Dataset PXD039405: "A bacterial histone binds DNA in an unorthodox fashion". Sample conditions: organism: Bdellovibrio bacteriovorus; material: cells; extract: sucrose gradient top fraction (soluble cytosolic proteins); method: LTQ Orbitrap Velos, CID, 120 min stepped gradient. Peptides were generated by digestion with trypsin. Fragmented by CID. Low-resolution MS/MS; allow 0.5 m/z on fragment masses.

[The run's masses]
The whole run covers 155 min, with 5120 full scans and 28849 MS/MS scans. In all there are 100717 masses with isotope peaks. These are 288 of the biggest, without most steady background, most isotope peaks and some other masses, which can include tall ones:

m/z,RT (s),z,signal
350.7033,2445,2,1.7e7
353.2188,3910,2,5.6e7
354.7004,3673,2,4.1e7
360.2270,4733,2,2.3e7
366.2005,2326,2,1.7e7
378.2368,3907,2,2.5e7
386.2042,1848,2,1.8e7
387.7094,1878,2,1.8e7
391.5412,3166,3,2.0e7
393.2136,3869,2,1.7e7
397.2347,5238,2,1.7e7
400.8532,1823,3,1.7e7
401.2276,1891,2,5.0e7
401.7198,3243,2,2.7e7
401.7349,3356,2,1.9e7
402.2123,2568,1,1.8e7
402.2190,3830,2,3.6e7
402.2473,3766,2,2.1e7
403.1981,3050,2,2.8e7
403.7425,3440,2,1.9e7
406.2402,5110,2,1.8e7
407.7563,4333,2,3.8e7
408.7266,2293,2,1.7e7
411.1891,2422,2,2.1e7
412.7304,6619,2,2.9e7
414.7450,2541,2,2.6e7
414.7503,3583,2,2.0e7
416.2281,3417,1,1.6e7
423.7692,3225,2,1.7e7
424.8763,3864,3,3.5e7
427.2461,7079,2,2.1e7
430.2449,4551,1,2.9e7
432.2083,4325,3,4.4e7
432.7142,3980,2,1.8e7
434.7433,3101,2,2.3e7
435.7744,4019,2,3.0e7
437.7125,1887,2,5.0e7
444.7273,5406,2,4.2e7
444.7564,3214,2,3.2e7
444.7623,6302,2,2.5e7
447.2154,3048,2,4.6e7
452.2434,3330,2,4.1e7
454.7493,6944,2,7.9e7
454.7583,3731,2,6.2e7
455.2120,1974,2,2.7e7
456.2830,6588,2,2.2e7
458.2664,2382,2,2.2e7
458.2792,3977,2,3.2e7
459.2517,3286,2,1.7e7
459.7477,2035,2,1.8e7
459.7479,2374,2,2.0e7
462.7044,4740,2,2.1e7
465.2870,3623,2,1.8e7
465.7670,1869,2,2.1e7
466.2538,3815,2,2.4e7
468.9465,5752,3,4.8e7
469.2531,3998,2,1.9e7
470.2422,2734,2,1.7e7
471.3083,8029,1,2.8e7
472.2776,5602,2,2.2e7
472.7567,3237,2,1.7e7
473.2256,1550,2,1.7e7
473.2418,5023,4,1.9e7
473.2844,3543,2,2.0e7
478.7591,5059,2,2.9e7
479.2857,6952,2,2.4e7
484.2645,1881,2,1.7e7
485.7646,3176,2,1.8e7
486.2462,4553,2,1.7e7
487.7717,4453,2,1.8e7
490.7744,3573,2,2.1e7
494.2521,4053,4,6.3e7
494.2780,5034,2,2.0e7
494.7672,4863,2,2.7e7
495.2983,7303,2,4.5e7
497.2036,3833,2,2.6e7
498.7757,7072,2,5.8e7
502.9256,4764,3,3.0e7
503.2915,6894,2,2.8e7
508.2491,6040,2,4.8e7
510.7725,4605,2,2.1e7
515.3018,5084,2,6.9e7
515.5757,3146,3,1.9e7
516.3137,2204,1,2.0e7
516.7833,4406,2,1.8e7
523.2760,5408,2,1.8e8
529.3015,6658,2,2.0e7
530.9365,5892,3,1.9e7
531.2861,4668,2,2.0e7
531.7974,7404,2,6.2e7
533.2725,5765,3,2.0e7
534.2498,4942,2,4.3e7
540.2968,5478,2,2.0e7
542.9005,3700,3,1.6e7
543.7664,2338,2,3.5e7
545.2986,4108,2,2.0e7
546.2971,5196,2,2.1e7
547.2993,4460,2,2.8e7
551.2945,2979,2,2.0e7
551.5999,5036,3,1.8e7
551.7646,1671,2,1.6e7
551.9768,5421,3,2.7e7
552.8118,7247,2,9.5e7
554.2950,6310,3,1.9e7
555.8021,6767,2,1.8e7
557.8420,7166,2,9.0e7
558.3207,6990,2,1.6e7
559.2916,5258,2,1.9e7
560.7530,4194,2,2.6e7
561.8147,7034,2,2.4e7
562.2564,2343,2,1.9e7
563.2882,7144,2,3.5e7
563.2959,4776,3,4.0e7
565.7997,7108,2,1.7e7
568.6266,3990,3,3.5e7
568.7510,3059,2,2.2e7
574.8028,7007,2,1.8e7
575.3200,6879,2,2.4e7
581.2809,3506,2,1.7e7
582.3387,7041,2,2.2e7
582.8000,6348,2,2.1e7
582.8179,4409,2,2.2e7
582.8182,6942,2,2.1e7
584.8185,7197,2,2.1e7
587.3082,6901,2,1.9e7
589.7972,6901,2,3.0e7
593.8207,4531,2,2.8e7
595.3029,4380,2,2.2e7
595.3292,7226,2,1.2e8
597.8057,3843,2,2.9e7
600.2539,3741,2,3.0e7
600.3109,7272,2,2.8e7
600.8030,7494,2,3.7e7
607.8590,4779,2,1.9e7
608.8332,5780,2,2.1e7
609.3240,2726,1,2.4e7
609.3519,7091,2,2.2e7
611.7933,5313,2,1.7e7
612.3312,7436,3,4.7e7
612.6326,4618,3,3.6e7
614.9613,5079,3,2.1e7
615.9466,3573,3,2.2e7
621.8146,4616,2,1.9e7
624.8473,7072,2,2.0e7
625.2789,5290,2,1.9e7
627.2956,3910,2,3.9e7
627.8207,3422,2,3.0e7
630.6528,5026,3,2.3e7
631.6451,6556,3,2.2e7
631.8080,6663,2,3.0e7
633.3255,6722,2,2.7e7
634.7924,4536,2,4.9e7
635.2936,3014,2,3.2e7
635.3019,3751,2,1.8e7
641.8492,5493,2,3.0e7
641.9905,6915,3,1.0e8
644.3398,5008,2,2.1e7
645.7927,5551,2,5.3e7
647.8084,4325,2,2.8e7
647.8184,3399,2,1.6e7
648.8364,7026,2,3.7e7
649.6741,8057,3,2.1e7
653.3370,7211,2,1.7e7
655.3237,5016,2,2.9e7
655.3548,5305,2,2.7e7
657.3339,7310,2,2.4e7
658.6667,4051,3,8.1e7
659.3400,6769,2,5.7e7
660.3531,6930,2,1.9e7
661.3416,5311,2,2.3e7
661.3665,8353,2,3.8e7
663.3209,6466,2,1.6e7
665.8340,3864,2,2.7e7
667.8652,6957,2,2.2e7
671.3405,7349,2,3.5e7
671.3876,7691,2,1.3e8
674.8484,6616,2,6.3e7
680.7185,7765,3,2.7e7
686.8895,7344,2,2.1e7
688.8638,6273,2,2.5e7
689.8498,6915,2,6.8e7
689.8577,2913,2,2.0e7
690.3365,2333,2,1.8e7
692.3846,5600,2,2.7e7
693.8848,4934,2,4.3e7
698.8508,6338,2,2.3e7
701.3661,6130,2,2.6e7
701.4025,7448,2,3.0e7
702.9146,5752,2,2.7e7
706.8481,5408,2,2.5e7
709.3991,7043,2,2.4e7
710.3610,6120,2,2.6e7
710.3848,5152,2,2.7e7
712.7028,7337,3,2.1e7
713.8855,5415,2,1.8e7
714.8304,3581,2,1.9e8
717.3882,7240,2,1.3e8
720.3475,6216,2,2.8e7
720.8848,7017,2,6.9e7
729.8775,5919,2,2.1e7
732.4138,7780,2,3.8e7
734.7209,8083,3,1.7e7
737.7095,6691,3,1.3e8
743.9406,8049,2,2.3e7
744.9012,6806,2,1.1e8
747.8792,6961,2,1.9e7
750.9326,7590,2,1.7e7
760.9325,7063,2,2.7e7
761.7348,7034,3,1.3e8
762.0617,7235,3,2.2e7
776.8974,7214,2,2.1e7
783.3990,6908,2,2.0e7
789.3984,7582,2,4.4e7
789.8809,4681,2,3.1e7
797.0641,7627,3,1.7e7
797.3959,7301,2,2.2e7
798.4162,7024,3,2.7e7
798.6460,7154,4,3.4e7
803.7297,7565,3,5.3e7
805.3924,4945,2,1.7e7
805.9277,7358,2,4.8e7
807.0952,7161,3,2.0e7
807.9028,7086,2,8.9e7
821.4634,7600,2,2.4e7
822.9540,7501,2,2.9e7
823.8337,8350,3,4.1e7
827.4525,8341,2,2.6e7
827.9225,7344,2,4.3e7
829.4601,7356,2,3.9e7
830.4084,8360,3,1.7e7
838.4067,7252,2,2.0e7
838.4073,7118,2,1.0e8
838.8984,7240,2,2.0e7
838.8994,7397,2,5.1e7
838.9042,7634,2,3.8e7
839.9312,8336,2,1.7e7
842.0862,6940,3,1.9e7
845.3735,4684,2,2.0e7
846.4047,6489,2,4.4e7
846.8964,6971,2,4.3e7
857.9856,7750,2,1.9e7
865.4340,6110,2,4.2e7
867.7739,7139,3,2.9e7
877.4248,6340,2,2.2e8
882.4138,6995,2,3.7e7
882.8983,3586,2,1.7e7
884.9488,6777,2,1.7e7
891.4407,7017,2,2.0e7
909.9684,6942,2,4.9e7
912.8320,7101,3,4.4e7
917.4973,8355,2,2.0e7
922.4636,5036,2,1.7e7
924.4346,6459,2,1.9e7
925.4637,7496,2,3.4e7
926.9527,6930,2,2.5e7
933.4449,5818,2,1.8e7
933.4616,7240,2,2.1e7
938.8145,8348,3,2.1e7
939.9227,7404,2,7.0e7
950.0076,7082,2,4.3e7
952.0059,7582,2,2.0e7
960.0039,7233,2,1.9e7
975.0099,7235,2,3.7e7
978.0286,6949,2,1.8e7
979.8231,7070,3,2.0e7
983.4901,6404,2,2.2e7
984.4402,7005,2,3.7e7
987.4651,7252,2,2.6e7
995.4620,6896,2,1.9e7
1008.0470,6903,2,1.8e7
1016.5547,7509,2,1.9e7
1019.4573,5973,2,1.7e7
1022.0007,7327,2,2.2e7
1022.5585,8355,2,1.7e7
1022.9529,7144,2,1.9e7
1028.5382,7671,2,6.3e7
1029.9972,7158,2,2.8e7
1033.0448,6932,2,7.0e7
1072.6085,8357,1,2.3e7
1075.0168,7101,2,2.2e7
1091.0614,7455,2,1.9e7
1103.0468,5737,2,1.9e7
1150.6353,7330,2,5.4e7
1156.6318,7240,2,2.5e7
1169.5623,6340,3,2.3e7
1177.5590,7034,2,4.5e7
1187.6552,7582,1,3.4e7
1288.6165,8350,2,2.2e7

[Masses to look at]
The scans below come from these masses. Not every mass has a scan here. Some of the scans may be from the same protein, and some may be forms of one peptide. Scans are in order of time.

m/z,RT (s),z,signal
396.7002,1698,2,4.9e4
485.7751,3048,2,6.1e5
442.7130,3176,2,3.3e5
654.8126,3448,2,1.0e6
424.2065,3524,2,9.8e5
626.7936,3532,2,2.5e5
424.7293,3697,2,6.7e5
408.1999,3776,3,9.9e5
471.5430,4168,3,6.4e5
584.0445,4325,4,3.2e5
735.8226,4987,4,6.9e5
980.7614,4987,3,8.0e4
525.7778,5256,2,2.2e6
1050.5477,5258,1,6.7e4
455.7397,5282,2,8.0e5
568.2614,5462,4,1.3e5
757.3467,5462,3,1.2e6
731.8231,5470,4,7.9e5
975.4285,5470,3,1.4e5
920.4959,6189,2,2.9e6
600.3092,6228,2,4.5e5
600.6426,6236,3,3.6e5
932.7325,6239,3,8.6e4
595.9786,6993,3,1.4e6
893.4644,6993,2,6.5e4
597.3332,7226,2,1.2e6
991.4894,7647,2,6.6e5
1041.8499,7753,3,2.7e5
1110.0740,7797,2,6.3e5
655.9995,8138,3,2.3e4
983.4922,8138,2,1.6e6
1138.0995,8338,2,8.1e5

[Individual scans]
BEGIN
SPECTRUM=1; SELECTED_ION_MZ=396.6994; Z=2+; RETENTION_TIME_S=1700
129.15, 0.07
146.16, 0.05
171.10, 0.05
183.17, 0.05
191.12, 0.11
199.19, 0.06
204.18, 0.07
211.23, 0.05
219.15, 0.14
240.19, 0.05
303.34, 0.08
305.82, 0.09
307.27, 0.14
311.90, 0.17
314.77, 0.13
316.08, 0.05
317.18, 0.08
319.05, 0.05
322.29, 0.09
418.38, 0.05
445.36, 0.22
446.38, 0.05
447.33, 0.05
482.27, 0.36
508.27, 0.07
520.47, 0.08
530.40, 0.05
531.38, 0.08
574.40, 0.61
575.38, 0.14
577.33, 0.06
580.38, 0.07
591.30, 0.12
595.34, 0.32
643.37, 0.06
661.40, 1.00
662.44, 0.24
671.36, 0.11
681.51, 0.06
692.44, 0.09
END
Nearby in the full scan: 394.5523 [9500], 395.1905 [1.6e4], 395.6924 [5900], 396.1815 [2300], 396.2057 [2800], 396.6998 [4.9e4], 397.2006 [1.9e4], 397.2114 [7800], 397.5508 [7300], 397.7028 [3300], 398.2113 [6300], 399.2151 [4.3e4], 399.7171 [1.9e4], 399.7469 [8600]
Annotation: 204.18 (y2 +GK), 445.36 (y5 +VAA), 574.40 (y6 +E), 661.40 (y7 +S), 219.15 (b2 +MS), 447.33 (b4 +EV), 129.15 (y1-18), 643.37 (y7-18), 322.29 (y7-18^2), 191.12 (a2), 446.38 (y5 iso1), 575.38 (y6 iso1), 662.44 (y7 iso1)
Top candidate: MSEVAAGK (0.99)
Source protein: Flagellar hook protein FlgE (flgE, Q6MHY9)

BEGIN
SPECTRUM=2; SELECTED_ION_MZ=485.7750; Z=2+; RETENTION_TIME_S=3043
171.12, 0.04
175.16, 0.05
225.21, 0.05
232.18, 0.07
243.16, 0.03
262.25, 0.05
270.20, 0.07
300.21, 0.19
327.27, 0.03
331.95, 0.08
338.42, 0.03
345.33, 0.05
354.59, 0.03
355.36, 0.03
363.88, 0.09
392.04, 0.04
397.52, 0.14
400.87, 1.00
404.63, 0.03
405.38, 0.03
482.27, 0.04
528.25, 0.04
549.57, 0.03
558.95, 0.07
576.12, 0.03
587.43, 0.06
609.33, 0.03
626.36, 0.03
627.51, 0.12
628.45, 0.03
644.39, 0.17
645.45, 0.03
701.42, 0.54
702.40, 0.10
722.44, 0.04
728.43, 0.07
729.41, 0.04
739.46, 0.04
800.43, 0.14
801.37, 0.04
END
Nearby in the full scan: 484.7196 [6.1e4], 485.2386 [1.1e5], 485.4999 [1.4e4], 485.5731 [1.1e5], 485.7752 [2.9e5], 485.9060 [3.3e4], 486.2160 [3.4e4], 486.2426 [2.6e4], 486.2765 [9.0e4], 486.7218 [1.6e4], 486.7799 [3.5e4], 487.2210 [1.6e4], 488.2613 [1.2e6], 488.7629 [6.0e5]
Annotation: 175.16 (y1 +R), 232.18 (y2 +G), 345.33 (y3 +I), 587.43 (y5 +NQ), 644.39 (y6 +G), 701.42 (y7 +G), 800.43 (y8 +V), 400.87 (y8^2), 171.12 (b2 +GI), 270.20 (b3 +V), 626.36 (b7), 739.46 (b8 +I), 609.33 (b7-17), 722.44 (b8-17), 645.45 (y6 iso1), 702.40 (y7 iso1), 801.37 (y8 iso1)
Top candidate: GIVGGNQIGR (0.99)
Source protein: Flagellar hook protein FlgE (flgE, Q6MHY9)

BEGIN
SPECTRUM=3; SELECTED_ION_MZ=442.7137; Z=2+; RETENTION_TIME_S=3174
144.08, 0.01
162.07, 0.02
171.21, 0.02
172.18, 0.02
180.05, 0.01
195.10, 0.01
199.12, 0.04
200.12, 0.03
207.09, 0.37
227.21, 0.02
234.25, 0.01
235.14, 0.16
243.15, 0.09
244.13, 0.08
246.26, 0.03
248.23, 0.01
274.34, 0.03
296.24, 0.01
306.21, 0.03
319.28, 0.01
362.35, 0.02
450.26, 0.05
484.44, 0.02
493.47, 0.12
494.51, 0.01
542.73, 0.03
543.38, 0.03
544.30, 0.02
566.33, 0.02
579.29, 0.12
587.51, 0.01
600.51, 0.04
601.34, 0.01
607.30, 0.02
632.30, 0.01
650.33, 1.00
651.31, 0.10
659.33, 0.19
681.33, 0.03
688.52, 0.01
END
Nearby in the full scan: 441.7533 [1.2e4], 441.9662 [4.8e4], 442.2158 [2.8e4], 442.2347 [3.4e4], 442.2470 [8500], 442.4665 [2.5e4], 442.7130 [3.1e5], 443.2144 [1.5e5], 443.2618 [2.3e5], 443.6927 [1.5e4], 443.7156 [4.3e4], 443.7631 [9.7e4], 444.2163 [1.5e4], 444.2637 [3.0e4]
Annotation: 450.26 (y4), 579.29 (y5 +E), 650.33 (y6 +A), 235.14 (b2 +SF), 306.21 (b3 +A), 207.09 (a2), 651.31 (y6 iso1)
Top candidate: SFAEMATK (0.99)
Source protein: Cytosol aminopeptidase (pepA, Q6MK58)

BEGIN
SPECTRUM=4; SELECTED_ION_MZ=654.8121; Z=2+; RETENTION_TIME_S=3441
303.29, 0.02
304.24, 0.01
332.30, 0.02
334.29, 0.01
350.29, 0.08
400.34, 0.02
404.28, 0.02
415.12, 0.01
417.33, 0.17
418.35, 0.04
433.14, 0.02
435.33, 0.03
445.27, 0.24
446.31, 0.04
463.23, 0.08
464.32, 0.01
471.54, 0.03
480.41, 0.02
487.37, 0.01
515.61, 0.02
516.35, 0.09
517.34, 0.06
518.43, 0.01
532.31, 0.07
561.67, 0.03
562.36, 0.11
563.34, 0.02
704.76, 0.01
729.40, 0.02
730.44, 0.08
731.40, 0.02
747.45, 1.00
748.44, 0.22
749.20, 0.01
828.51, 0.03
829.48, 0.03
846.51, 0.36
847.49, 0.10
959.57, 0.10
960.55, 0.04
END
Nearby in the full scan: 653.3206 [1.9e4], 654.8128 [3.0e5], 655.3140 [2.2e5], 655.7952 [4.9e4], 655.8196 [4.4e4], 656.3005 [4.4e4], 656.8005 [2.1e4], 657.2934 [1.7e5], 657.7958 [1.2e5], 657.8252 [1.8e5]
Annotation: 303.29 (y2 +QR), 417.33 (y3 +N), 532.31 (y4 +D), 747.45 (y6 +TN), 846.51 (y7 +V), 959.57 (y8 +L), 480.41 (y8^2), 350.29 (b3 +EGY), 463.23 (b4 +L), 562.36 (b5 +V), 400.34 (y3-17), 730.44 (y6-17), 828.51 (y7-18), 829.48 (y7-17), 332.30 (b3-18), 445.27 (b4-18), 435.33 (a4), 418.35 (y3 iso1), 464.32 (b4 iso1), 563.34 (b5 iso1), 731.40 (y6-17 iso1), 748.44 (y6 iso1), 847.49 (y7 iso1), 960.55 (y8 iso1)
Top candidate: EGYLVTNDNQR (0.99)
Source protein: Flagellar hook protein FlgE (flgE, Q6MHY9)

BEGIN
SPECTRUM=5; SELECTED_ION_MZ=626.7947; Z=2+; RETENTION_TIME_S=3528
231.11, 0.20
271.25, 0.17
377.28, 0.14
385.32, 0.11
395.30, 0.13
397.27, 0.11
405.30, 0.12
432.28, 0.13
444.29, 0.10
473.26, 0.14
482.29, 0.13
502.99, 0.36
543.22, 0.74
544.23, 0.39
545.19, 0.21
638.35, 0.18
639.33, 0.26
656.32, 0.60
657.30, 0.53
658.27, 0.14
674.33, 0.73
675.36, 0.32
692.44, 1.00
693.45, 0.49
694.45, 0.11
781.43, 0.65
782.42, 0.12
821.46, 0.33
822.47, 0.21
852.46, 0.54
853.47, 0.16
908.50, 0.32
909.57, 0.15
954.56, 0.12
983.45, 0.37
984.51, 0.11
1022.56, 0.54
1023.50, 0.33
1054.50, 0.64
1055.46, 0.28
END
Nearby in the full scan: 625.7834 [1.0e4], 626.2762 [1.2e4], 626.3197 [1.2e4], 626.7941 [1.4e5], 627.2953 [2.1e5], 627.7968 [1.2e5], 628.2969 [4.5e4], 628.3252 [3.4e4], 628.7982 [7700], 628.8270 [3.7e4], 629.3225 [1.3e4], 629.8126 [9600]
Annotation: 395.30 (y3 +GYR), 482.29 (y4 +S), 692.44 (y6 +IP), 821.46 (y7 +E), 908.50 (y8 +S), 1022.56 (y9 +N), 231.11 (b2 +TE), 432.28 (b4 +NS), 674.33 (b6 +EI), 377.28 (y3-18), 543.22 (b5-18), 656.32 (b6-18), 675.36 (b6 iso1), 693.45 (y6 iso1), 822.47 (y7 iso1), 909.57 (y8 iso1), 1023.50 (y9 iso1)
Top candidate: TENSEIPSGYR (0.99)
Source protein: Uncharacterized protein (Bd3505, Q6MHN5)

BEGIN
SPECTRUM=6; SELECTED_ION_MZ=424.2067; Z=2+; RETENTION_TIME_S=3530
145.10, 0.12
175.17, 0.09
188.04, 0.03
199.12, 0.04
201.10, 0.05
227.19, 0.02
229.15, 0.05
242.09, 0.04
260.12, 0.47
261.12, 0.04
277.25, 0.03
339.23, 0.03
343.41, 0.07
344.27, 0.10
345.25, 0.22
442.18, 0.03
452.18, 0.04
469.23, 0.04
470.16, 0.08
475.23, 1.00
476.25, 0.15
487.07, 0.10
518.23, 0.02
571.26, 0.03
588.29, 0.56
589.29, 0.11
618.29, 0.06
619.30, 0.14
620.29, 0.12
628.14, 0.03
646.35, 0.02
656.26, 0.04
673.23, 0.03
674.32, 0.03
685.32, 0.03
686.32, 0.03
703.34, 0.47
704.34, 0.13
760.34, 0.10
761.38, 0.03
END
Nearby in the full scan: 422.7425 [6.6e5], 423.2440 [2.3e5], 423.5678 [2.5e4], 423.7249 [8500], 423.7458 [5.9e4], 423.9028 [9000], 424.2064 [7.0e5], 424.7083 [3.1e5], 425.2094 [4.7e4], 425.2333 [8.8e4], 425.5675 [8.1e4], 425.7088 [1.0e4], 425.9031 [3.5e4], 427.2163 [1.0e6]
Annotation: 175.17 (y1 +R), 475.23 (y3 +NW), 588.29 (y4 +L), 703.34 (y5 +D), 760.34 (y6 +G), 145.10 (b2 +SG), 260.12 (b3 +D), 487.07 (b5 +LN), 673.23 (b6 +W), 571.26 (y4-17), 685.32 (y5-18), 686.32 (y5-17), 242.09 (b3-18), 469.23 (b5-18), 470.16 (b5-17), 656.26 (b6-17), 345.25 (a4), 476.25 (y3 iso1), 589.29 (y4 iso1), 704.34 (y5 iso1), 761.38 (y6 iso1)
Top candidate: SGDLNWR (0.99)
Source protein: Cytosol aminopeptidase (pepA, Q6MK58)

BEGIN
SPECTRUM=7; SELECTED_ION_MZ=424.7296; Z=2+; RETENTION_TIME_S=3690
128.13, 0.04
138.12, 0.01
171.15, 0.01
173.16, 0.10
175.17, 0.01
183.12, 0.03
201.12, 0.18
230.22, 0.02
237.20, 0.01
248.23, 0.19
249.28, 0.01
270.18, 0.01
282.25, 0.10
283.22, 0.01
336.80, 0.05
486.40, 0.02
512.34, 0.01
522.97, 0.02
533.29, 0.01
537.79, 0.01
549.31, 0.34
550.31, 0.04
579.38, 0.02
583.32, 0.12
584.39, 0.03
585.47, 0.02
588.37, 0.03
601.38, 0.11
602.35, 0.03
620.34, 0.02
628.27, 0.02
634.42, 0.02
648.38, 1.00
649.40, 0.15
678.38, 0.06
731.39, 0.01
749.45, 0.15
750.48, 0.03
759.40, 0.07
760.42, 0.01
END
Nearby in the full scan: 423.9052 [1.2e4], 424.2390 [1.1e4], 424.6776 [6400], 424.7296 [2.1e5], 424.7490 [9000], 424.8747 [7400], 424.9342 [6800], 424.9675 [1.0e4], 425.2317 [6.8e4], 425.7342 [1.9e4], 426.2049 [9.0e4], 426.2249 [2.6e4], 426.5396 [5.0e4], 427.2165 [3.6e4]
Annotation: 248.23 (y2 +TK), 549.31 (y4 +WD), 648.38 (y5 +V), 749.45 (y6 +T), 201.12 (b2 +VT), 601.38 (b5 +VWD), 230.22 (y2-18), 183.12 (b2-18), 282.25 (b3-18), 583.32 (b5-18), 173.16 (a2), 550.31 (y4 iso1), 584.39 (b5-18 iso1), 602.35 (b5 iso1), 649.40 (y5 iso1), 750.48 (y6 iso1)
Top candidate: VTVWDTK (0.99)
Source protein: Cytosol aminopeptidase (pepA, Q6MK58)

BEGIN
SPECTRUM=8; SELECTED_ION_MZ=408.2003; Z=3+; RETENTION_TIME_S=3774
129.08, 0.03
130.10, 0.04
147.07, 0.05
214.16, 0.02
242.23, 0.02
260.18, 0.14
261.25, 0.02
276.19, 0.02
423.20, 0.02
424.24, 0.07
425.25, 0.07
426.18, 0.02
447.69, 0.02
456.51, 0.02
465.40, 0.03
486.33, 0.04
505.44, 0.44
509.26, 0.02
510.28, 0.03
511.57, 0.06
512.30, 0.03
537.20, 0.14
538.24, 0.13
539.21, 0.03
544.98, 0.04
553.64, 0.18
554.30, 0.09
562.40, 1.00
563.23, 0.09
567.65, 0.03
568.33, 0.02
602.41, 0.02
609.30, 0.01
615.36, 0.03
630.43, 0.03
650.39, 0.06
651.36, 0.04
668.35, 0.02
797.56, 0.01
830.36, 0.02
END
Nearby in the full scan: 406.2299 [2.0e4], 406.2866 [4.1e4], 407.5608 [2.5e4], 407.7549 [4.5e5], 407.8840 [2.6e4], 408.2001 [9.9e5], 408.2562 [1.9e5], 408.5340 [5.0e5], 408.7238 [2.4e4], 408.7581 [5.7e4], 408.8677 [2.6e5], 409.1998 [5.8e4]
Annotation: 147.07 (y1 +K), 609.30 (y4 +WEF), 447.69 (y6^2 +RE), 505.44 (y7^2 +D), 562.40 (y8^2 +N), 465.40 (b7^2), 129.08 (y1-18), 130.10 (y1-17), 553.64 (y8-18^2 or y8-17^2)
Top candidate: VNDREWEFK (0.99)
Source protein: Flagellar hook protein FlgE (flgE, Q6MHY9)

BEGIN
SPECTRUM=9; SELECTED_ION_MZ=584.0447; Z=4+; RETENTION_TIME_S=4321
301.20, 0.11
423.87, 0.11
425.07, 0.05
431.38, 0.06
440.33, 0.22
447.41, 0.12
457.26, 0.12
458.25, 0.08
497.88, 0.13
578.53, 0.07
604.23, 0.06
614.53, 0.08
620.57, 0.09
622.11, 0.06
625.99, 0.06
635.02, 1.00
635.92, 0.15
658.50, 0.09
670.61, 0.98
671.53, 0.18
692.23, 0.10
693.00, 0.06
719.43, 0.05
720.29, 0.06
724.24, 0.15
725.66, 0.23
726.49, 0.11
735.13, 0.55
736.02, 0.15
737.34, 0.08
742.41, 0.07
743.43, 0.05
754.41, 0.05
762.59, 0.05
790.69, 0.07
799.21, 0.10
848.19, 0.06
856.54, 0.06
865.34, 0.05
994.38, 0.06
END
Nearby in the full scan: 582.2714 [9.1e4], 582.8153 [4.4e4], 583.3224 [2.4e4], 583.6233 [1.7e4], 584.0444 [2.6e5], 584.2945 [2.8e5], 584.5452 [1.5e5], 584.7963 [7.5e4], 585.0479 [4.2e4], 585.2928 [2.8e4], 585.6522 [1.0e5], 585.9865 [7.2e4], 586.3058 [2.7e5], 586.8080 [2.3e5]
Annotation: 301.20 (y3 +PGK), 614.53 (y6 +QGK), 742.41 (y7 +Q), 440.33 (y8^2 +H), 578.53 (y10^2 +LY), 635.02 (y11^2 +L), 423.87 (y11^3), 670.61 (y12^2 +A), 735.13 (y13^2 +E), 799.21 (y14^2 +Q), 856.54 (y15^2 +D), 620.57 (y16^3 +F), 658.50 (y17^3 +N), 692.23 (y18^3 +T), 622.11 (b6), 737.34 (b7 +D), 865.34 (b8 +Q), 994.38 (b9 +E), 497.88 (b9^2), 457.26 (b5-18), 604.23 (b6-18)
Top candidate: TGTTNFDQEALLYHQQGKPGK (0.99)
Source protein: NADP-dependent malic enzyme (B9G79_09885, A0A1Z3N8R4)

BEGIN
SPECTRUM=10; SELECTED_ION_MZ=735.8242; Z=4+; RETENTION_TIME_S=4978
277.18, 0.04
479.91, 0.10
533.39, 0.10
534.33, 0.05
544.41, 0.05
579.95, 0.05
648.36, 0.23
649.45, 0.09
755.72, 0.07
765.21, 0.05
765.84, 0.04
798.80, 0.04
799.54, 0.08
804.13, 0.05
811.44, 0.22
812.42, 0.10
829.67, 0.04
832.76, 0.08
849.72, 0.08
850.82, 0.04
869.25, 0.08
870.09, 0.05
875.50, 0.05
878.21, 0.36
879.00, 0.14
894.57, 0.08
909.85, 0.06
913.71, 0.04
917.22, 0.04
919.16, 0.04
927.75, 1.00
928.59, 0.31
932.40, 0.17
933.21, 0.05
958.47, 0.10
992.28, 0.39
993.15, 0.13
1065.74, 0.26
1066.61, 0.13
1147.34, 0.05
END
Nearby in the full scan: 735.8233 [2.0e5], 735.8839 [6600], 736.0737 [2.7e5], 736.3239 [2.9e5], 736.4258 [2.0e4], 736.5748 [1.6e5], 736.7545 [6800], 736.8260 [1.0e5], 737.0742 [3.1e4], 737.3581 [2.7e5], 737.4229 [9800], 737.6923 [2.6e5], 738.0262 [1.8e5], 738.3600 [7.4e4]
Annotation: 533.39 (y5), 648.36 (y6 +D), 811.44 (y7 +Y), 958.47 (y8 +M[Oxidation]), 479.91 (y8^2), 544.41 (y9^2 +E), 909.85 (y16^2), 755.72 (b13^2), 798.80 (b14^2 +S), 849.72 (b15^2 +T), 878.21 (b16^2 +G), 927.75 (b17^2 +V), 992.28 (b18^2 +E), 1065.74 (b19^2 +M[Oxidation]), 1147.34 (b20^2 +Y), 765.21 (b20^3), 832.76 (b22^3 +DS), 932.40 (b25^3 or y25-18^3), 534.33 (y5 iso1), 649.45 (y6 iso1), 812.42 (y7 iso1)
Top candidate: KFDPADPYSTSHYSTGVEM[Oxidation]YDSQGNK (0.99)
Source protein: Flagellar hook protein FlgE (flgE, Q6MHY9)

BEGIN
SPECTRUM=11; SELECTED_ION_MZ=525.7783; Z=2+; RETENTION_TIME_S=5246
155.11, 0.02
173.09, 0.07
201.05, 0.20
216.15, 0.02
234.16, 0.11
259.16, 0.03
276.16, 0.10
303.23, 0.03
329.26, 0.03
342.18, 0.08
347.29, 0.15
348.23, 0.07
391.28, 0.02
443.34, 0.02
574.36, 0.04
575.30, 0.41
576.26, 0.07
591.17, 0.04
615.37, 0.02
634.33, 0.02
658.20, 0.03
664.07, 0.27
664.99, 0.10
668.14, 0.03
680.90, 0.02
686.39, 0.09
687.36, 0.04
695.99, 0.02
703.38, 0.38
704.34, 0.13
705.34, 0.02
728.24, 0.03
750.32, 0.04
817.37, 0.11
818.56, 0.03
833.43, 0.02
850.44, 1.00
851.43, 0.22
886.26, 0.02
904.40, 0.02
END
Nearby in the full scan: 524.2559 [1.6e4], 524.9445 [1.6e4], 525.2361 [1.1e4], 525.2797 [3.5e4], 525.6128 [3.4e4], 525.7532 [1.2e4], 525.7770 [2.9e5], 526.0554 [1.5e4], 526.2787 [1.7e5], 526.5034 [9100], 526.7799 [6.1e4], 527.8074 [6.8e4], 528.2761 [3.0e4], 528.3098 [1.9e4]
Annotation: 234.16 (y2 +SK), 347.29 (y3 +I), 575.30 (y5 +DI), 703.38 (y6 +Q), 850.44 (y7 +F), 201.05 (b2 +AE), 591.17 (b5 +FQD), 704.34 (b6 +I), 817.37 (b7 +I), 904.40 (b8 +S), 216.15 (y2-18), 329.26 (y3-18), 443.34 (y4-17), 833.43 (y7-17), 173.09 (a2), 686.39 (y6-17 or b6-18), 576.26 (y5 iso1), 705.34 (b6 iso1), 818.56 (b7 iso1), 851.43 (y7 iso1)
Top candidate: AEFQDIISK (0.99)
Source protein: Flagellar hook protein FlgE (flgE, Q6MHY9)

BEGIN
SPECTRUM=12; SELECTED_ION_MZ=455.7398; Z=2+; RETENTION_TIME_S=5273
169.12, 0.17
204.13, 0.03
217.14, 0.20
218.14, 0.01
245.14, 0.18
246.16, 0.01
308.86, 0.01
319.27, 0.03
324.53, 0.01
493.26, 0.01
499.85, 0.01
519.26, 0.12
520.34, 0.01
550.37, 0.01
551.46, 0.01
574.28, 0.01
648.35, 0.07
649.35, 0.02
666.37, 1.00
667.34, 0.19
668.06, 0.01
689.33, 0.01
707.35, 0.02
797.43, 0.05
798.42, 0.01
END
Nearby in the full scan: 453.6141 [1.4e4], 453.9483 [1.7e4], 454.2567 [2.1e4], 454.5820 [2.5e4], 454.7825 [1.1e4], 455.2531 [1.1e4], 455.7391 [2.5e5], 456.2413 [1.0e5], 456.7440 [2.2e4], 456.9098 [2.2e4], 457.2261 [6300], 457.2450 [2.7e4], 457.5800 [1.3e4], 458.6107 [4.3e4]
Annotation: 204.13 (y2 +GK), 319.27 (y3 +D), 519.26 (y5 +TV), 666.37 (y6 +F), 797.43 (y7 +M), 245.14 (b2 +LM), 493.26 (b4 +FT), 707.35 (b6 +VD), 648.35 (y6-18), 217.14 (a2), 520.34 (y5 iso1), 667.34 (y6 iso1), 798.42 (y7 iso1)
Top candidate: LMFTVDGK (0.99)
Source protein: Flagellar hook protein FlgE (flgE, Q6MHY9)

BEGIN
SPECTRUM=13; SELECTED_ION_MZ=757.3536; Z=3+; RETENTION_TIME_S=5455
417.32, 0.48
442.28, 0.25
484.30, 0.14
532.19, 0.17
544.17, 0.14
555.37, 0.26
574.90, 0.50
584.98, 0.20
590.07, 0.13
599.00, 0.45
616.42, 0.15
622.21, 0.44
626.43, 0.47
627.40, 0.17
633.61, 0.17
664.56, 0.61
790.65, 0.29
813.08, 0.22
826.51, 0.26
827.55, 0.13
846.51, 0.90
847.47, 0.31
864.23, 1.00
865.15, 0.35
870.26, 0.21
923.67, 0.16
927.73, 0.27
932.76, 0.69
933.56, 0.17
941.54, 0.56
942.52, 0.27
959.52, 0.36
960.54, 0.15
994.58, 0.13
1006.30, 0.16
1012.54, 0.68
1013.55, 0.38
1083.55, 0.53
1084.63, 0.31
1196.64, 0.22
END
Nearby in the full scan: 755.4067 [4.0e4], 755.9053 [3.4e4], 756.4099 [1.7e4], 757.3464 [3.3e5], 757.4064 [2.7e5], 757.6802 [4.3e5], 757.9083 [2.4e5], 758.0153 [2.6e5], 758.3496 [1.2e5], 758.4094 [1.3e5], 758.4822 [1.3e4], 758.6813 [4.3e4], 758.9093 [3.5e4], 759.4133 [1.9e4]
Compared with scan 4, the neutral mass is about 961.43 Da heavier. Shared peaks include scan 4's y3, y4, y7 and y8.
Annotation: 417.32 (y3 +NQR), 532.19 (y4 +D), 846.51 (y7 +VTN), 959.52 (y8 +L), 790.65 (y13^2), 864.23 (y14^2 +F), 932.76 (y15^2 +H), 622.21 (y15^3), 1006.30 (y16^2 +F), 544.17 (b5), 574.90 (b10^2), 813.08 (b14^2), 870.26 (b15^2 +N), 927.73 (b16^2 +D), 923.67 (y15-18^2), 847.47 (y7 iso1), 960.54 (y8 iso1)
Top candidate: DGSFHFDREGYLVTNDNQR (0.90)
Source protein: Flagellar hook protein FlgE (flgE, Q6MHY9)

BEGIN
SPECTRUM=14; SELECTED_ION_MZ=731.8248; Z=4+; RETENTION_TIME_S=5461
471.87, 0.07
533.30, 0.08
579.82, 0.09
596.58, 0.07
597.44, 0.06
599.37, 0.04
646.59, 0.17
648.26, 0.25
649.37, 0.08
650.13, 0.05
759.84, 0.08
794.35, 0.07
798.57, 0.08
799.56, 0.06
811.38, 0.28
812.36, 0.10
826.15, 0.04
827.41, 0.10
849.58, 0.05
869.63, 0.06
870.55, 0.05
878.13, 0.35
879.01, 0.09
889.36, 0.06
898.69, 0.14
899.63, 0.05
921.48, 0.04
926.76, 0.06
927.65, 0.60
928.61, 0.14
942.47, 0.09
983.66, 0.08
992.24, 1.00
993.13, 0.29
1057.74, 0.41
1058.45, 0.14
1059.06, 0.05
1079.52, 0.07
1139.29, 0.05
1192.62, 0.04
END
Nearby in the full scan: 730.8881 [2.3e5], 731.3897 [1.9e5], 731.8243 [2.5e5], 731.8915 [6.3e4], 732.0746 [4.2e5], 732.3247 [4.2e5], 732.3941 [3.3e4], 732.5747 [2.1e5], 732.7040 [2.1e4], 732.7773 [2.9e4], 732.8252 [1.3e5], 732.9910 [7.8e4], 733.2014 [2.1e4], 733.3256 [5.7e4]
Against scan 10, this peptide measures about 16.00 Da lighter. Shared peaks include that scan's b16^2, b17^2, b18^2, y5, y6 and y7. Moved by the same mass, divided by the ion's charge: scan 10's b19^2 to 1057.74, b20^2 to 1139.29, b20^3 to 759.84, b22^3 to 827.41, y8 to 942.47.
Annotation: 533.30 (y5), 648.26 (y6 +D), 811.38 (y7 +Y), 942.47 (y8 +M), 471.87 (y8^2), 878.13 (b16^2), 927.65 (b17^2 +V), 992.24 (b18^2 +E), 1057.74 (b19^2 +M), 1139.29 (b20^2 +Y), 759.84 (b20^3), 827.41 (b22^3 +DS), 794.35 (y7-17), 1192.62 (b11-17), 649.37 (y6 iso1), 812.36 (y7 iso1)
Top candidate: KFDPADPYSTSHYSTGVEMYDSQGNK (0.90)
Source protein: Flagellar hook protein FlgE (flgE, Q6MHY9)

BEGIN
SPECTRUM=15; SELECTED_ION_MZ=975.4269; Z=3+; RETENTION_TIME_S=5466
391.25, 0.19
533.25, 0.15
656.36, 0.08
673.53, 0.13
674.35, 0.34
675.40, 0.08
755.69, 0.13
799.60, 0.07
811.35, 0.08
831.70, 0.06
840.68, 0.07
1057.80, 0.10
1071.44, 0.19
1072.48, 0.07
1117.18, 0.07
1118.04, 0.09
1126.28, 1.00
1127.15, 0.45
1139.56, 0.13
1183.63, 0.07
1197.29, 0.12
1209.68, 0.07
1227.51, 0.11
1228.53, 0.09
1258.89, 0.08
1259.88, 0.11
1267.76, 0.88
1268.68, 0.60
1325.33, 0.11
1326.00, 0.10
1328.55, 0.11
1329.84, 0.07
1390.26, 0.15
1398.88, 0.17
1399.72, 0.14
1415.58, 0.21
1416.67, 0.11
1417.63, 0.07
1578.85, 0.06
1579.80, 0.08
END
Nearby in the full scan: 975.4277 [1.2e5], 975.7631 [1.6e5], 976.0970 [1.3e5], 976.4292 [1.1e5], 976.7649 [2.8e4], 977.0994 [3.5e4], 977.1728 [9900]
The same neutral mass as scan 14, at another charge and at about the same time. Recurring here: scan 14's b19^2, y5 and y7.
Annotation: 533.25 (y5), 811.35 (y7 +YD), 1071.44 (y9 +EM), 1227.51 (y11 +GV), 1328.55 (y12 +T), 1415.58 (y13 +S), 1126.28 (y20^2), 1183.63 (y21^2 +D), 1267.76 (y23^2 +PA), 1325.33 (y24^2 +D), 1398.88 (y25^2 +F), 391.25 (b3 +KFD), 674.35 (b6 +PAD), 1209.68 (b11), 755.69 (b13^2 +HY), 1057.80 (b19^2), 1117.18 (y20-18^2), 675.40 (b6 iso1), 1072.48 (y9 iso1), 1228.53 (y11 iso1), 1416.67 (y13 iso1)
Top candidate: KFDPADPYSTSHYSTGVEMYDSQGNK (0.99)
Source protein: Flagellar hook protein FlgE (flgE, Q6MHY9)

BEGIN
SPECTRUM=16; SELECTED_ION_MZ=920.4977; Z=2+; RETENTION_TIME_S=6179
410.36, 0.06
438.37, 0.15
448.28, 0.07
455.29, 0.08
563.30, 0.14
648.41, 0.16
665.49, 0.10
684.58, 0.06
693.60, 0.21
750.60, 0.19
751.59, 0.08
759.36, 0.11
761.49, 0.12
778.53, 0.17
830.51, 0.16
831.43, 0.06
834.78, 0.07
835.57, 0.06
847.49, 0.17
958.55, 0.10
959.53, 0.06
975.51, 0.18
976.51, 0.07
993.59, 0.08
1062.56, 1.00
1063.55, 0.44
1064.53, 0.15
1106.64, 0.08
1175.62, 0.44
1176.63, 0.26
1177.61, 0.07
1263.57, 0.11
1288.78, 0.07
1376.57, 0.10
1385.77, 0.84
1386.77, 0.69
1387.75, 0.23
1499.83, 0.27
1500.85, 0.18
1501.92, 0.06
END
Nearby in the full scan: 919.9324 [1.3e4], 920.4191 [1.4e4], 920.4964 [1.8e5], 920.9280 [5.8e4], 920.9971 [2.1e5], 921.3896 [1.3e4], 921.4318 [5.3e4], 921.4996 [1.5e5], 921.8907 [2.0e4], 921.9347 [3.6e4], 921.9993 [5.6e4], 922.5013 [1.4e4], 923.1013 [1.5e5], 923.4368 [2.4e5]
Annotation: 448.28 (y4), 563.30 (y5 +D), 847.49 (y8 +GNI), 975.51 (y9 +Q), 1062.56 (y10 +S), 1175.62 (y11 +L), 1288.78 (y12 +I), 1385.77 (y13 +P), 693.60 (y13^2), 1499.83 (y14 +N), 455.29 (b5), 665.49 (b7 +PI), 778.53 (b8 +L), 993.59 (b10 +SQ), 830.51 (y8-17), 958.55 (y9-17), 684.58 (y13-18^2), 438.37 (b5-17), 648.41 (b7-17), 761.49 (b8-17), 750.60 (y14^2 or a8), 831.43 (y8-17 iso1), 959.53 (y9-17 iso1), 1063.55 (y10 iso1), 1176.63 (y11 iso1), 1386.77 (y13 iso1), 1500.85 (y14 iso1)
Top candidate: IGAVNPILSQGNIDATEK (0.99)
Source protein: Flagellar hook protein FlgE (flgE, Q6MHY9)

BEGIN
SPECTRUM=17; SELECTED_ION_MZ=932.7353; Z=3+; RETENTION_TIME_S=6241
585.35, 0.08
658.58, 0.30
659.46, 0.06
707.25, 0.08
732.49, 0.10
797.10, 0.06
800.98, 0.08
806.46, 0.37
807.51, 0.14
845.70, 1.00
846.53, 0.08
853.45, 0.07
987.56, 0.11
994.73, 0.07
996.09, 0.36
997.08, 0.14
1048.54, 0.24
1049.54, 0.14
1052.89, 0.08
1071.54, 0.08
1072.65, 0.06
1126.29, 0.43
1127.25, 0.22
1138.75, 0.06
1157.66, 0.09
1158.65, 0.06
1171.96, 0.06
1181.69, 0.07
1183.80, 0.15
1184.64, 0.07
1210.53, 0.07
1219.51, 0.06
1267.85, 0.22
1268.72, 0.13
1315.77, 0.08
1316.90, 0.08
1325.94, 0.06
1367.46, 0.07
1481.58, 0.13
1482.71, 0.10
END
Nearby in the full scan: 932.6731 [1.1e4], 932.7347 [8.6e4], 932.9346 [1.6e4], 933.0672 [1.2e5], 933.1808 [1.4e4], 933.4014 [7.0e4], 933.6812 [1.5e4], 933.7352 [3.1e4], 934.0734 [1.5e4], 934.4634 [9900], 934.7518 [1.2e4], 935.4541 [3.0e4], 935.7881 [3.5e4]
Relative to scan 15, the neutral mass is about 128.07 Da lighter. Shared peaks include scan 15's y9, y20^2, y21^2 and y23^2.
Annotation: 1071.54 (y9), 996.09 (y18^2), 1126.29 (y20^2 +PY), 1183.80 (y21^2 +D), 1267.85 (y23^2 +PA), 845.70 (y23^3), 806.46 (b7), 807.51 (b7 iso1), 1072.65 (y9 iso1)
Top candidate: FDPADPYSTSHYSTGVEMYDSQGNK (0.90)
Source protein: Flagellar hook protein FlgE (flgE, Q6MHY9)

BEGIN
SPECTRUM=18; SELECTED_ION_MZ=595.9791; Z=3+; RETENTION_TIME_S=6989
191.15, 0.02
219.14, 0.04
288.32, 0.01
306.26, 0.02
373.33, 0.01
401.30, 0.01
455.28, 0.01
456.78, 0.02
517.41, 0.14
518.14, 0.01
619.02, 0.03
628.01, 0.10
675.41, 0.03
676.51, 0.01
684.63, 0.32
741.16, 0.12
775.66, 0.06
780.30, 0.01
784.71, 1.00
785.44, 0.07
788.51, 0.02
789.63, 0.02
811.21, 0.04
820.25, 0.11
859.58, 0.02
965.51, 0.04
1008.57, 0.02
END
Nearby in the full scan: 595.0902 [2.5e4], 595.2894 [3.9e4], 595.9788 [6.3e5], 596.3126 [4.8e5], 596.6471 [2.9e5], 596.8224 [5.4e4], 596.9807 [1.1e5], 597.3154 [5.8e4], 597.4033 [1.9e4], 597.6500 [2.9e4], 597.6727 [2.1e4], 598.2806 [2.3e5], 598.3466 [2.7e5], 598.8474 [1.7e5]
Annotation: 675.41 (y5), 788.51 (y6 +L), 859.58 (y7 +A), 628.01 (y10^2 +EEH), 684.63 (y11^2 +I), 456.78 (y11^3), 741.16 (y12^2 +L), 784.71 (y13^2 +S), 820.25 (y14^2 +A), 219.14 (b2 +FA), 619.02 (y10-18^2), 775.66 (y13-18^2), 517.41 (y13-18^3), 811.21 (y14-18^2), 191.15 (a2), 676.51 (y5 iso1)
Top candidate: FASLIEEHALDWQVK (0.99)
Source protein: Cytosol aminopeptidase (pepA, Q6MK58)

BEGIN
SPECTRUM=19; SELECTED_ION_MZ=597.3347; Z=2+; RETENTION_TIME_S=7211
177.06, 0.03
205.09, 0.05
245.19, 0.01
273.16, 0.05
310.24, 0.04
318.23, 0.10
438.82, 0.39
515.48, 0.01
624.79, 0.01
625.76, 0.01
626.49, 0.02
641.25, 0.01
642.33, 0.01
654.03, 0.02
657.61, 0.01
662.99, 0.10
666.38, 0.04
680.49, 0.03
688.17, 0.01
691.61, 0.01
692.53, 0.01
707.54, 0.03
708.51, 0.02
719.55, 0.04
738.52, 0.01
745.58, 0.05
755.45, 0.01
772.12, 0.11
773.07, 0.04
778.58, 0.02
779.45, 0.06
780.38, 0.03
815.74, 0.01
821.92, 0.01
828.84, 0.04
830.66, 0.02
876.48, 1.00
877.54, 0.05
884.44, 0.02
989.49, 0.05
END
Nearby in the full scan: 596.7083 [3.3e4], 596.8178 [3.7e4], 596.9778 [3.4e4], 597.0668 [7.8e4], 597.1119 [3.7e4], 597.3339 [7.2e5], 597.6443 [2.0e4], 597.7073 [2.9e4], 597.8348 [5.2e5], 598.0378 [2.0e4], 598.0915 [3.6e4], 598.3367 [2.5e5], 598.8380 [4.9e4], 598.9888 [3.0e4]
Annotation: 310.24 (y2 +YK), 666.38 (y5 +NLE), 779.45 (y6 +L), 876.48 (y7 +P), 438.82 (y7^2), 989.49 (y8 +L), 205.09 (b2 +GF), 318.23 (b3 +L), 755.45 (b7), 884.44 (b8 +E), 177.06 (a2), 780.38 (y6 iso1), 877.54 (y7 iso1)
Top candidate: GFLPLNLEYK (0.99)
Source protein: Uncharacterized protein (Bd3505, Q6MHN5)

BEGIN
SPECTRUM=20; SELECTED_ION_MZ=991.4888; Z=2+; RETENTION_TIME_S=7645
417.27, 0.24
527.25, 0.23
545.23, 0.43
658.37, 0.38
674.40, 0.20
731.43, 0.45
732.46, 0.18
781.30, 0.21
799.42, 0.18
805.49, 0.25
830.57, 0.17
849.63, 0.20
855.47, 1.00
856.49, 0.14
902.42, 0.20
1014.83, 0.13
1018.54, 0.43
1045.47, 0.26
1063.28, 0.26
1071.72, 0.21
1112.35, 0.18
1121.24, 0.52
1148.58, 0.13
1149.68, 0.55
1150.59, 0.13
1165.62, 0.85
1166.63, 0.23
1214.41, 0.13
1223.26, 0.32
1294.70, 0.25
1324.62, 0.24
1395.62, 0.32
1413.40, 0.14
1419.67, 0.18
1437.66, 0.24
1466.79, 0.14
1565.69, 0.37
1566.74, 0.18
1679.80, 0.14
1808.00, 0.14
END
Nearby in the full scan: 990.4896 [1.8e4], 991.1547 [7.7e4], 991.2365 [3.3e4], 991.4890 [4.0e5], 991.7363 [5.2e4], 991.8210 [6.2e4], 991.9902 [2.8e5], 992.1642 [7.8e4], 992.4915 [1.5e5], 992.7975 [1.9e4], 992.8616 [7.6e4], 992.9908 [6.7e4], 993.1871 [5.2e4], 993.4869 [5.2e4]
Annotation: 417.27 (y3 +NQR), 545.23 (y4 +Q), 658.37 (y5 +I), 805.49 (y6 +M[Oxidation]), 1018.54 (y8 +VN), 1165.62 (y9 +F), 1294.70 (y10 +E), 1395.62 (y11 +T), 1466.79 (y12 +A), 1324.62 (b12), 1437.66 (b13 +I), 1565.69 (b14 +Q), 1679.80 (b15 +N), 1808.00 (b16 +Q), 527.25 (y4-18), 902.42 (y7-17), 1148.58 (y9-17), 799.42 (b8-18), 1045.47 (b10-18), 1419.67 (b13-18), 1166.63 (y9 iso1), 1566.74 (b14 iso1)
Top candidate: STVDLATEFVNM[Oxidation]IQNQR (0.99)
Source protein: Flagellar hook protein FlgE (flgE, Q6MHY9)

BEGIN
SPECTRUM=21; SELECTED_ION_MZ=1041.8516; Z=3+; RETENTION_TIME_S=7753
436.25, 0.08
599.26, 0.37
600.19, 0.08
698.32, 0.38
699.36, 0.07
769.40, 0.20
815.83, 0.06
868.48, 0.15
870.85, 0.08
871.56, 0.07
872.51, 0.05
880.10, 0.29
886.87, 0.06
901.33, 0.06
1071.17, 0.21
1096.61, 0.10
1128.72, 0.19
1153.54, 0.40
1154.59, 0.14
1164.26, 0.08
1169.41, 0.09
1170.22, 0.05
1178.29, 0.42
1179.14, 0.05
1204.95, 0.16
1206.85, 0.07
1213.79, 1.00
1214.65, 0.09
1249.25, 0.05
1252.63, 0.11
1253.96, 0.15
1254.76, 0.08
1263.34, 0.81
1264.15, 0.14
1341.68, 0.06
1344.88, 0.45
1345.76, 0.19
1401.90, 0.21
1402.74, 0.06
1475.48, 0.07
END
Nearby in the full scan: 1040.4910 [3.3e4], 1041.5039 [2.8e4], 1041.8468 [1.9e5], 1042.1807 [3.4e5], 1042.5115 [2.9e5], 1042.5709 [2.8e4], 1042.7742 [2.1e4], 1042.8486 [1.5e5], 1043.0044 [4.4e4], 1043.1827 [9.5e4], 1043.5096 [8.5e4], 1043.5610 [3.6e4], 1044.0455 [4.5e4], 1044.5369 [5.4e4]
Annotation: 436.25 (y3 +NFR), 599.26 (y4 +Y), 698.32 (y5 +V), 769.40 (y6 +A), 868.48 (y7 +V), 1096.61 (y9 +LD), 1153.54 (y10 +G), 1252.63 (y11 +V), 815.83 (b15^2), 880.10 (b17^2 +GA), 1071.17 (b21^2), 1128.72 (b22^2 +D), 1178.29 (b23^2 +V), 1213.79 (b24^2 +A), 1263.34 (b25^2 +V), 1344.88 (b26^2 +Y), 1401.90 (b27^2 +N), 1475.48 (b28^2 +F), 870.85 (b17-18^2), 1204.95 (b24-18^2 or b24-17^2), 600.19 (y4 iso1), 699.36 (y5 iso1), 1154.59 (y10 iso1)
Top candidate: AVQM[Oxidation]EFHGTEGAQDLGALVGLDVAVYNFR (0.99)
Source protein: Cytosol aminopeptidase (pepA, Q6MK58)

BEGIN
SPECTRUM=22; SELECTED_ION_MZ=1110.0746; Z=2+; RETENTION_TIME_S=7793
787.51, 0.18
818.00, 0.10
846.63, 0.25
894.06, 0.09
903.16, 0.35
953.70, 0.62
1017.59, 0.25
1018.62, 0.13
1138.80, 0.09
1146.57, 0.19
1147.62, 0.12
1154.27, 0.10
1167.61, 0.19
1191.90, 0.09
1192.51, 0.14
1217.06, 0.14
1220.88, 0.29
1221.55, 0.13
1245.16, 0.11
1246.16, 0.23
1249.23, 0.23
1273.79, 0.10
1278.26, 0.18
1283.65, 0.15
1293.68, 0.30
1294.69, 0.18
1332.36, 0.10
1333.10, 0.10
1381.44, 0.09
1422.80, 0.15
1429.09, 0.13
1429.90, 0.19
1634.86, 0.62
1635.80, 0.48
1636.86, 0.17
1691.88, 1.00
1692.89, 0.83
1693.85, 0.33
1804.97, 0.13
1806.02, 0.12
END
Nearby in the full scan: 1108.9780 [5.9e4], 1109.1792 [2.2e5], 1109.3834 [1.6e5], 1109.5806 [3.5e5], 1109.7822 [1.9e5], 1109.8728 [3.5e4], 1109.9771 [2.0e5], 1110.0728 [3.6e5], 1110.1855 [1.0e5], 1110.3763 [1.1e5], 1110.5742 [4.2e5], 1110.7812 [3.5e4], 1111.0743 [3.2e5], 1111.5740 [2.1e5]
Annotation: 787.51 (y7), 1017.59 (y9 +TE), 1146.57 (y10 +E), 1293.68 (y11 +F), 1422.80 (y12 +E), 1634.86 (y14 +PD), 818.00 (y14^2), 1691.88 (y15 +G), 846.63 (y15^2), 1804.97 (y16 +L), 903.16 (y16^2), 953.70 (y17^2 +T), 894.06 (y16-18^2), 1018.62 (y9 iso1), 1147.62 (y10 iso1), 1294.69 (y11 iso1), 1635.80 (y14 iso1), 1692.89 (y15 iso1), 1806.02 (y16 iso1)
Top candidate: LSLTLGPDEFETEGDEIIIK (0.90)
Source protein: Uncharacterized protein (Bd3505, Q6MHN5)

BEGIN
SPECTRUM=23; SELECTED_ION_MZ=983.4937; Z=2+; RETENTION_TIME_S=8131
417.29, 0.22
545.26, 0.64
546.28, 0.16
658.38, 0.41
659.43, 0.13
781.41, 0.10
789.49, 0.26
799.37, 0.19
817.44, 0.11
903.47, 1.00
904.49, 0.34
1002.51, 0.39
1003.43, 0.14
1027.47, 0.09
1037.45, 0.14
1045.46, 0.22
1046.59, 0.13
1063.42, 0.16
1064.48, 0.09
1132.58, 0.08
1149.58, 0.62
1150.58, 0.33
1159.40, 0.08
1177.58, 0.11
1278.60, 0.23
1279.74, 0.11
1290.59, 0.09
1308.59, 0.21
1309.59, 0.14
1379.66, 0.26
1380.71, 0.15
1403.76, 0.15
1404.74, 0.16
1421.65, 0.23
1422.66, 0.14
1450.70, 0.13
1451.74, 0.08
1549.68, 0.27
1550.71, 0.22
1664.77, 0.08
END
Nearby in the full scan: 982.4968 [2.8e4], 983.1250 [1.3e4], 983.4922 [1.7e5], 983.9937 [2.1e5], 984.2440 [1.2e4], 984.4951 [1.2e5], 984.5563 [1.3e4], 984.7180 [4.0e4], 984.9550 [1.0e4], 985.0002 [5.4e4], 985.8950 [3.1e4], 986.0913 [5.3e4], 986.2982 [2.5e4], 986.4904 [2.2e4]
Relative to scan 20, the neutral mass is about 15.99 Da lighter. Shared peaks include that scan's y3, y4 and y5. Shifted by that mass: scan 20's b12 to 1308.59, b13 to 1421.65, b14 to 1549.68, y6 to 789.49, y8 to 1002.51.
Annotation: 417.29 (y3 +NQR), 545.26 (y4 +Q), 658.38 (y5 +I), 789.49 (y6 +M), 903.47 (y7 +N), 1002.51 (y8 +V), 1149.58 (y9 +F), 1278.60 (y10 +E), 1379.66 (y11 +T), 1450.70 (y12 +A), 817.44 (b8), 1063.42 (b10 +FV), 1177.58 (b11 +N), 1308.59 (b12 +M), 1421.65 (b13 +I), 1549.68 (b14 +Q), 1132.58 (y9-17), 799.37 (b8-18), 1045.46 (b10-18), 1159.40 (b11-18), 1290.59 (b12-18), 1403.76 (b13-18), 1404.74 (b13-17), 546.28 (y4 iso1), 659.43 (y5 iso1), 904.49 (y7 iso1), 1003.43 (y8 iso1), 1046.59 (b10-18 iso1), 1064.48 (b10 iso1), 1150.58 (y9 iso1), 1279.74 (y10 iso1), 1309.59 (b12 iso1), 1380.71 (y11 iso1), 1422.66 (b13 iso1), 1451.74 (y12 iso1), 1550.71 (b14 iso1)
Top candidate: STVDLATEFVNMIQNQR (0.99)
Source protein: Flagellar hook protein FlgE (flgE, Q6MHY9)

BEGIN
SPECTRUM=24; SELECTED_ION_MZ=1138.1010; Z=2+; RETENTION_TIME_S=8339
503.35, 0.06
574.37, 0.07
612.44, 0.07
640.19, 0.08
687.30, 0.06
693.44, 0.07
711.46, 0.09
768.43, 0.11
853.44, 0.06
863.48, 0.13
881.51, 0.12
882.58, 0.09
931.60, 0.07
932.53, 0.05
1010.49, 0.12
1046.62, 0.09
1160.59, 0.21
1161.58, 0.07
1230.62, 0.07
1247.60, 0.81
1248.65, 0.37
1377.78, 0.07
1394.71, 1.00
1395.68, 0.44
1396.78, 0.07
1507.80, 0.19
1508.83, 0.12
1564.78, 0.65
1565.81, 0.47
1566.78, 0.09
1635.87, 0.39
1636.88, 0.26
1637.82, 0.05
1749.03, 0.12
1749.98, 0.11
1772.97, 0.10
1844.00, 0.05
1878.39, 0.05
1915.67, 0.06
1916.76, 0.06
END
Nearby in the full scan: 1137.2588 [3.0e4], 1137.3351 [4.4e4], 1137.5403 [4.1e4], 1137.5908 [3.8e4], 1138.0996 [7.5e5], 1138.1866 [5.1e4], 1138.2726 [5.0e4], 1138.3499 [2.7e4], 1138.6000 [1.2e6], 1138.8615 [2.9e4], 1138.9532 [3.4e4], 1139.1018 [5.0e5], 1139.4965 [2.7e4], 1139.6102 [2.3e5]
Annotation: 503.35 (y5), 574.37 (y6 +A), 931.60 (y9 +DEL), 1046.62 (y10 +D), 1160.59 (y11 +N), 1247.60 (y12 +S), 1394.71 (y13 +F), 1507.80 (y14 +L), 1564.78 (y15 +G), 1635.87 (y16 +A), 1749.03 (y17 +I), 711.46 (b8), 768.43 (b9 +G), 881.51 (b10 +L), 1772.97 (b18), 1844.00 (b19 +A), 1230.62 (y12-17), 1377.78 (y13-17), 693.44 (b8-18), 863.48 (b10-18), 1010.49 (b11-18), 612.44 (a7), 853.44 (a10), 932.53 (y9 iso1), 1161.58 (y11 iso1), 1248.65 (y12 iso1), 1395.68 (y13 iso1), 1508.83 (y14 iso1), 1565.81 (y15 iso1), 1636.88 (y16 iso1), 1749.98 (y17 iso1)
Top candidate: VGLGAEIAGLFSNDDELAAALTK (0.99)
Source protein: Cytosol aminopeptidase (pepA, Q6MK58)

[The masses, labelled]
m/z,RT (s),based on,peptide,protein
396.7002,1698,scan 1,MSEVAAGK,flgE
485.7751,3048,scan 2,GIVGGNQIGR,flgE
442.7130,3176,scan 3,SFAEMATK,pepA
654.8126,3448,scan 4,EGYLVTNDNQR,flgE
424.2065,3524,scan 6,SGDLNWR,pepA
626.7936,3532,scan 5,TENSEIPSGYR,Uncharacterized protein (Q6MHN5)
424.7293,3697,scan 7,VTVWDTK,pepA
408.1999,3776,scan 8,VNDREWEFK,flgE
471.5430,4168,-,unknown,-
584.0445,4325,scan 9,TGTTNFDQEALLYHQQGKPGK,NADP-dependent malic enzyme (A0A1Z3N8R4)
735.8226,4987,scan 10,KFDPADPYSTSHYSTGVEM[Oxidation]YDSQGNK,flgE
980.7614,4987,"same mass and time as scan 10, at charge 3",KFDPADPYSTSHYSTGVEM[Oxidation]YDSQGNK,flgE
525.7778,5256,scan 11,AEFQDIISK,flgE
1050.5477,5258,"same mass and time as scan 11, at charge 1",AEFQDIISK,flgE
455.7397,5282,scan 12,LMFTVDGK,flgE
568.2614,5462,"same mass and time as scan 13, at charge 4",DGSFHFDREGYLVTNDNQR,flgE
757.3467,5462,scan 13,DGSFHFDREGYLVTNDNQR,flgE
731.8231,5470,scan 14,KFDPADPYSTSHYSTGVEMYDSQGNK,flgE
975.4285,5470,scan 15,KFDPADPYSTSHYSTGVEMYDSQGNK,flgE
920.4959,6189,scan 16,IGAVNPILSQGNIDATEK,flgE
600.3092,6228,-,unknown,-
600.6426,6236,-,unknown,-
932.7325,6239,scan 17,FDPADPYSTSHYSTGVEMYDSQGNK,flgE
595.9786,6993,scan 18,FASLIEEHALDWQVK,pepA
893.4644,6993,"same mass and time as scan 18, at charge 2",FASLIEEHALDWQVK,pepA
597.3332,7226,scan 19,GFLPLNLEYK,Uncharacterized protein (Q6MHN5)
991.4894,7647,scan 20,STVDLATEFVNM[Oxidation]IQNQR,flgE
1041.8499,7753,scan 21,AVQM[Oxidation]EFHGTEGAQDLGALVGLDVAVYNFR,pepA
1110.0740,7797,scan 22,LSLTLGPDEFETEGDEIIIK,Uncharacterized protein (Q6MHN5)
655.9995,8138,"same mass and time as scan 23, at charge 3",STVDLATEFVNMIQNQR,flgE
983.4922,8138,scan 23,STVDLATEFVNMIQNQR,flgE
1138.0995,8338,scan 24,VGLGAEIAGLFSNDDELAAALTK,pepA

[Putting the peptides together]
- Scans 1, 2, 4, 8, 10, 11, 12, 13, 14, 15, 16, 17, 20 and 23: 11 peptides of Flagellar hook protein FlgE (flgE, Q6MHY9). These scans cover residues 41-49, 53-62, 66-83, 108-126, 175-200, 210-218, 234-249 and 387-403 of its 427 residues.
- Scans 3, 6, 7, 18, 21 and 24: 6 peptides of Cytosol aminopeptidase (pepA, Q6MK58). These scans cover residues 51-65, 127-155, 211-218, 228-234, 398-420 and 425-431 of its 514 residues.
- Scans 5, 19 and 22: 3 peptides of Uncharacterized protein (Bd3505, Q6MHN5). These scans cover residues 93-102 and 107-137 of its 144 residues.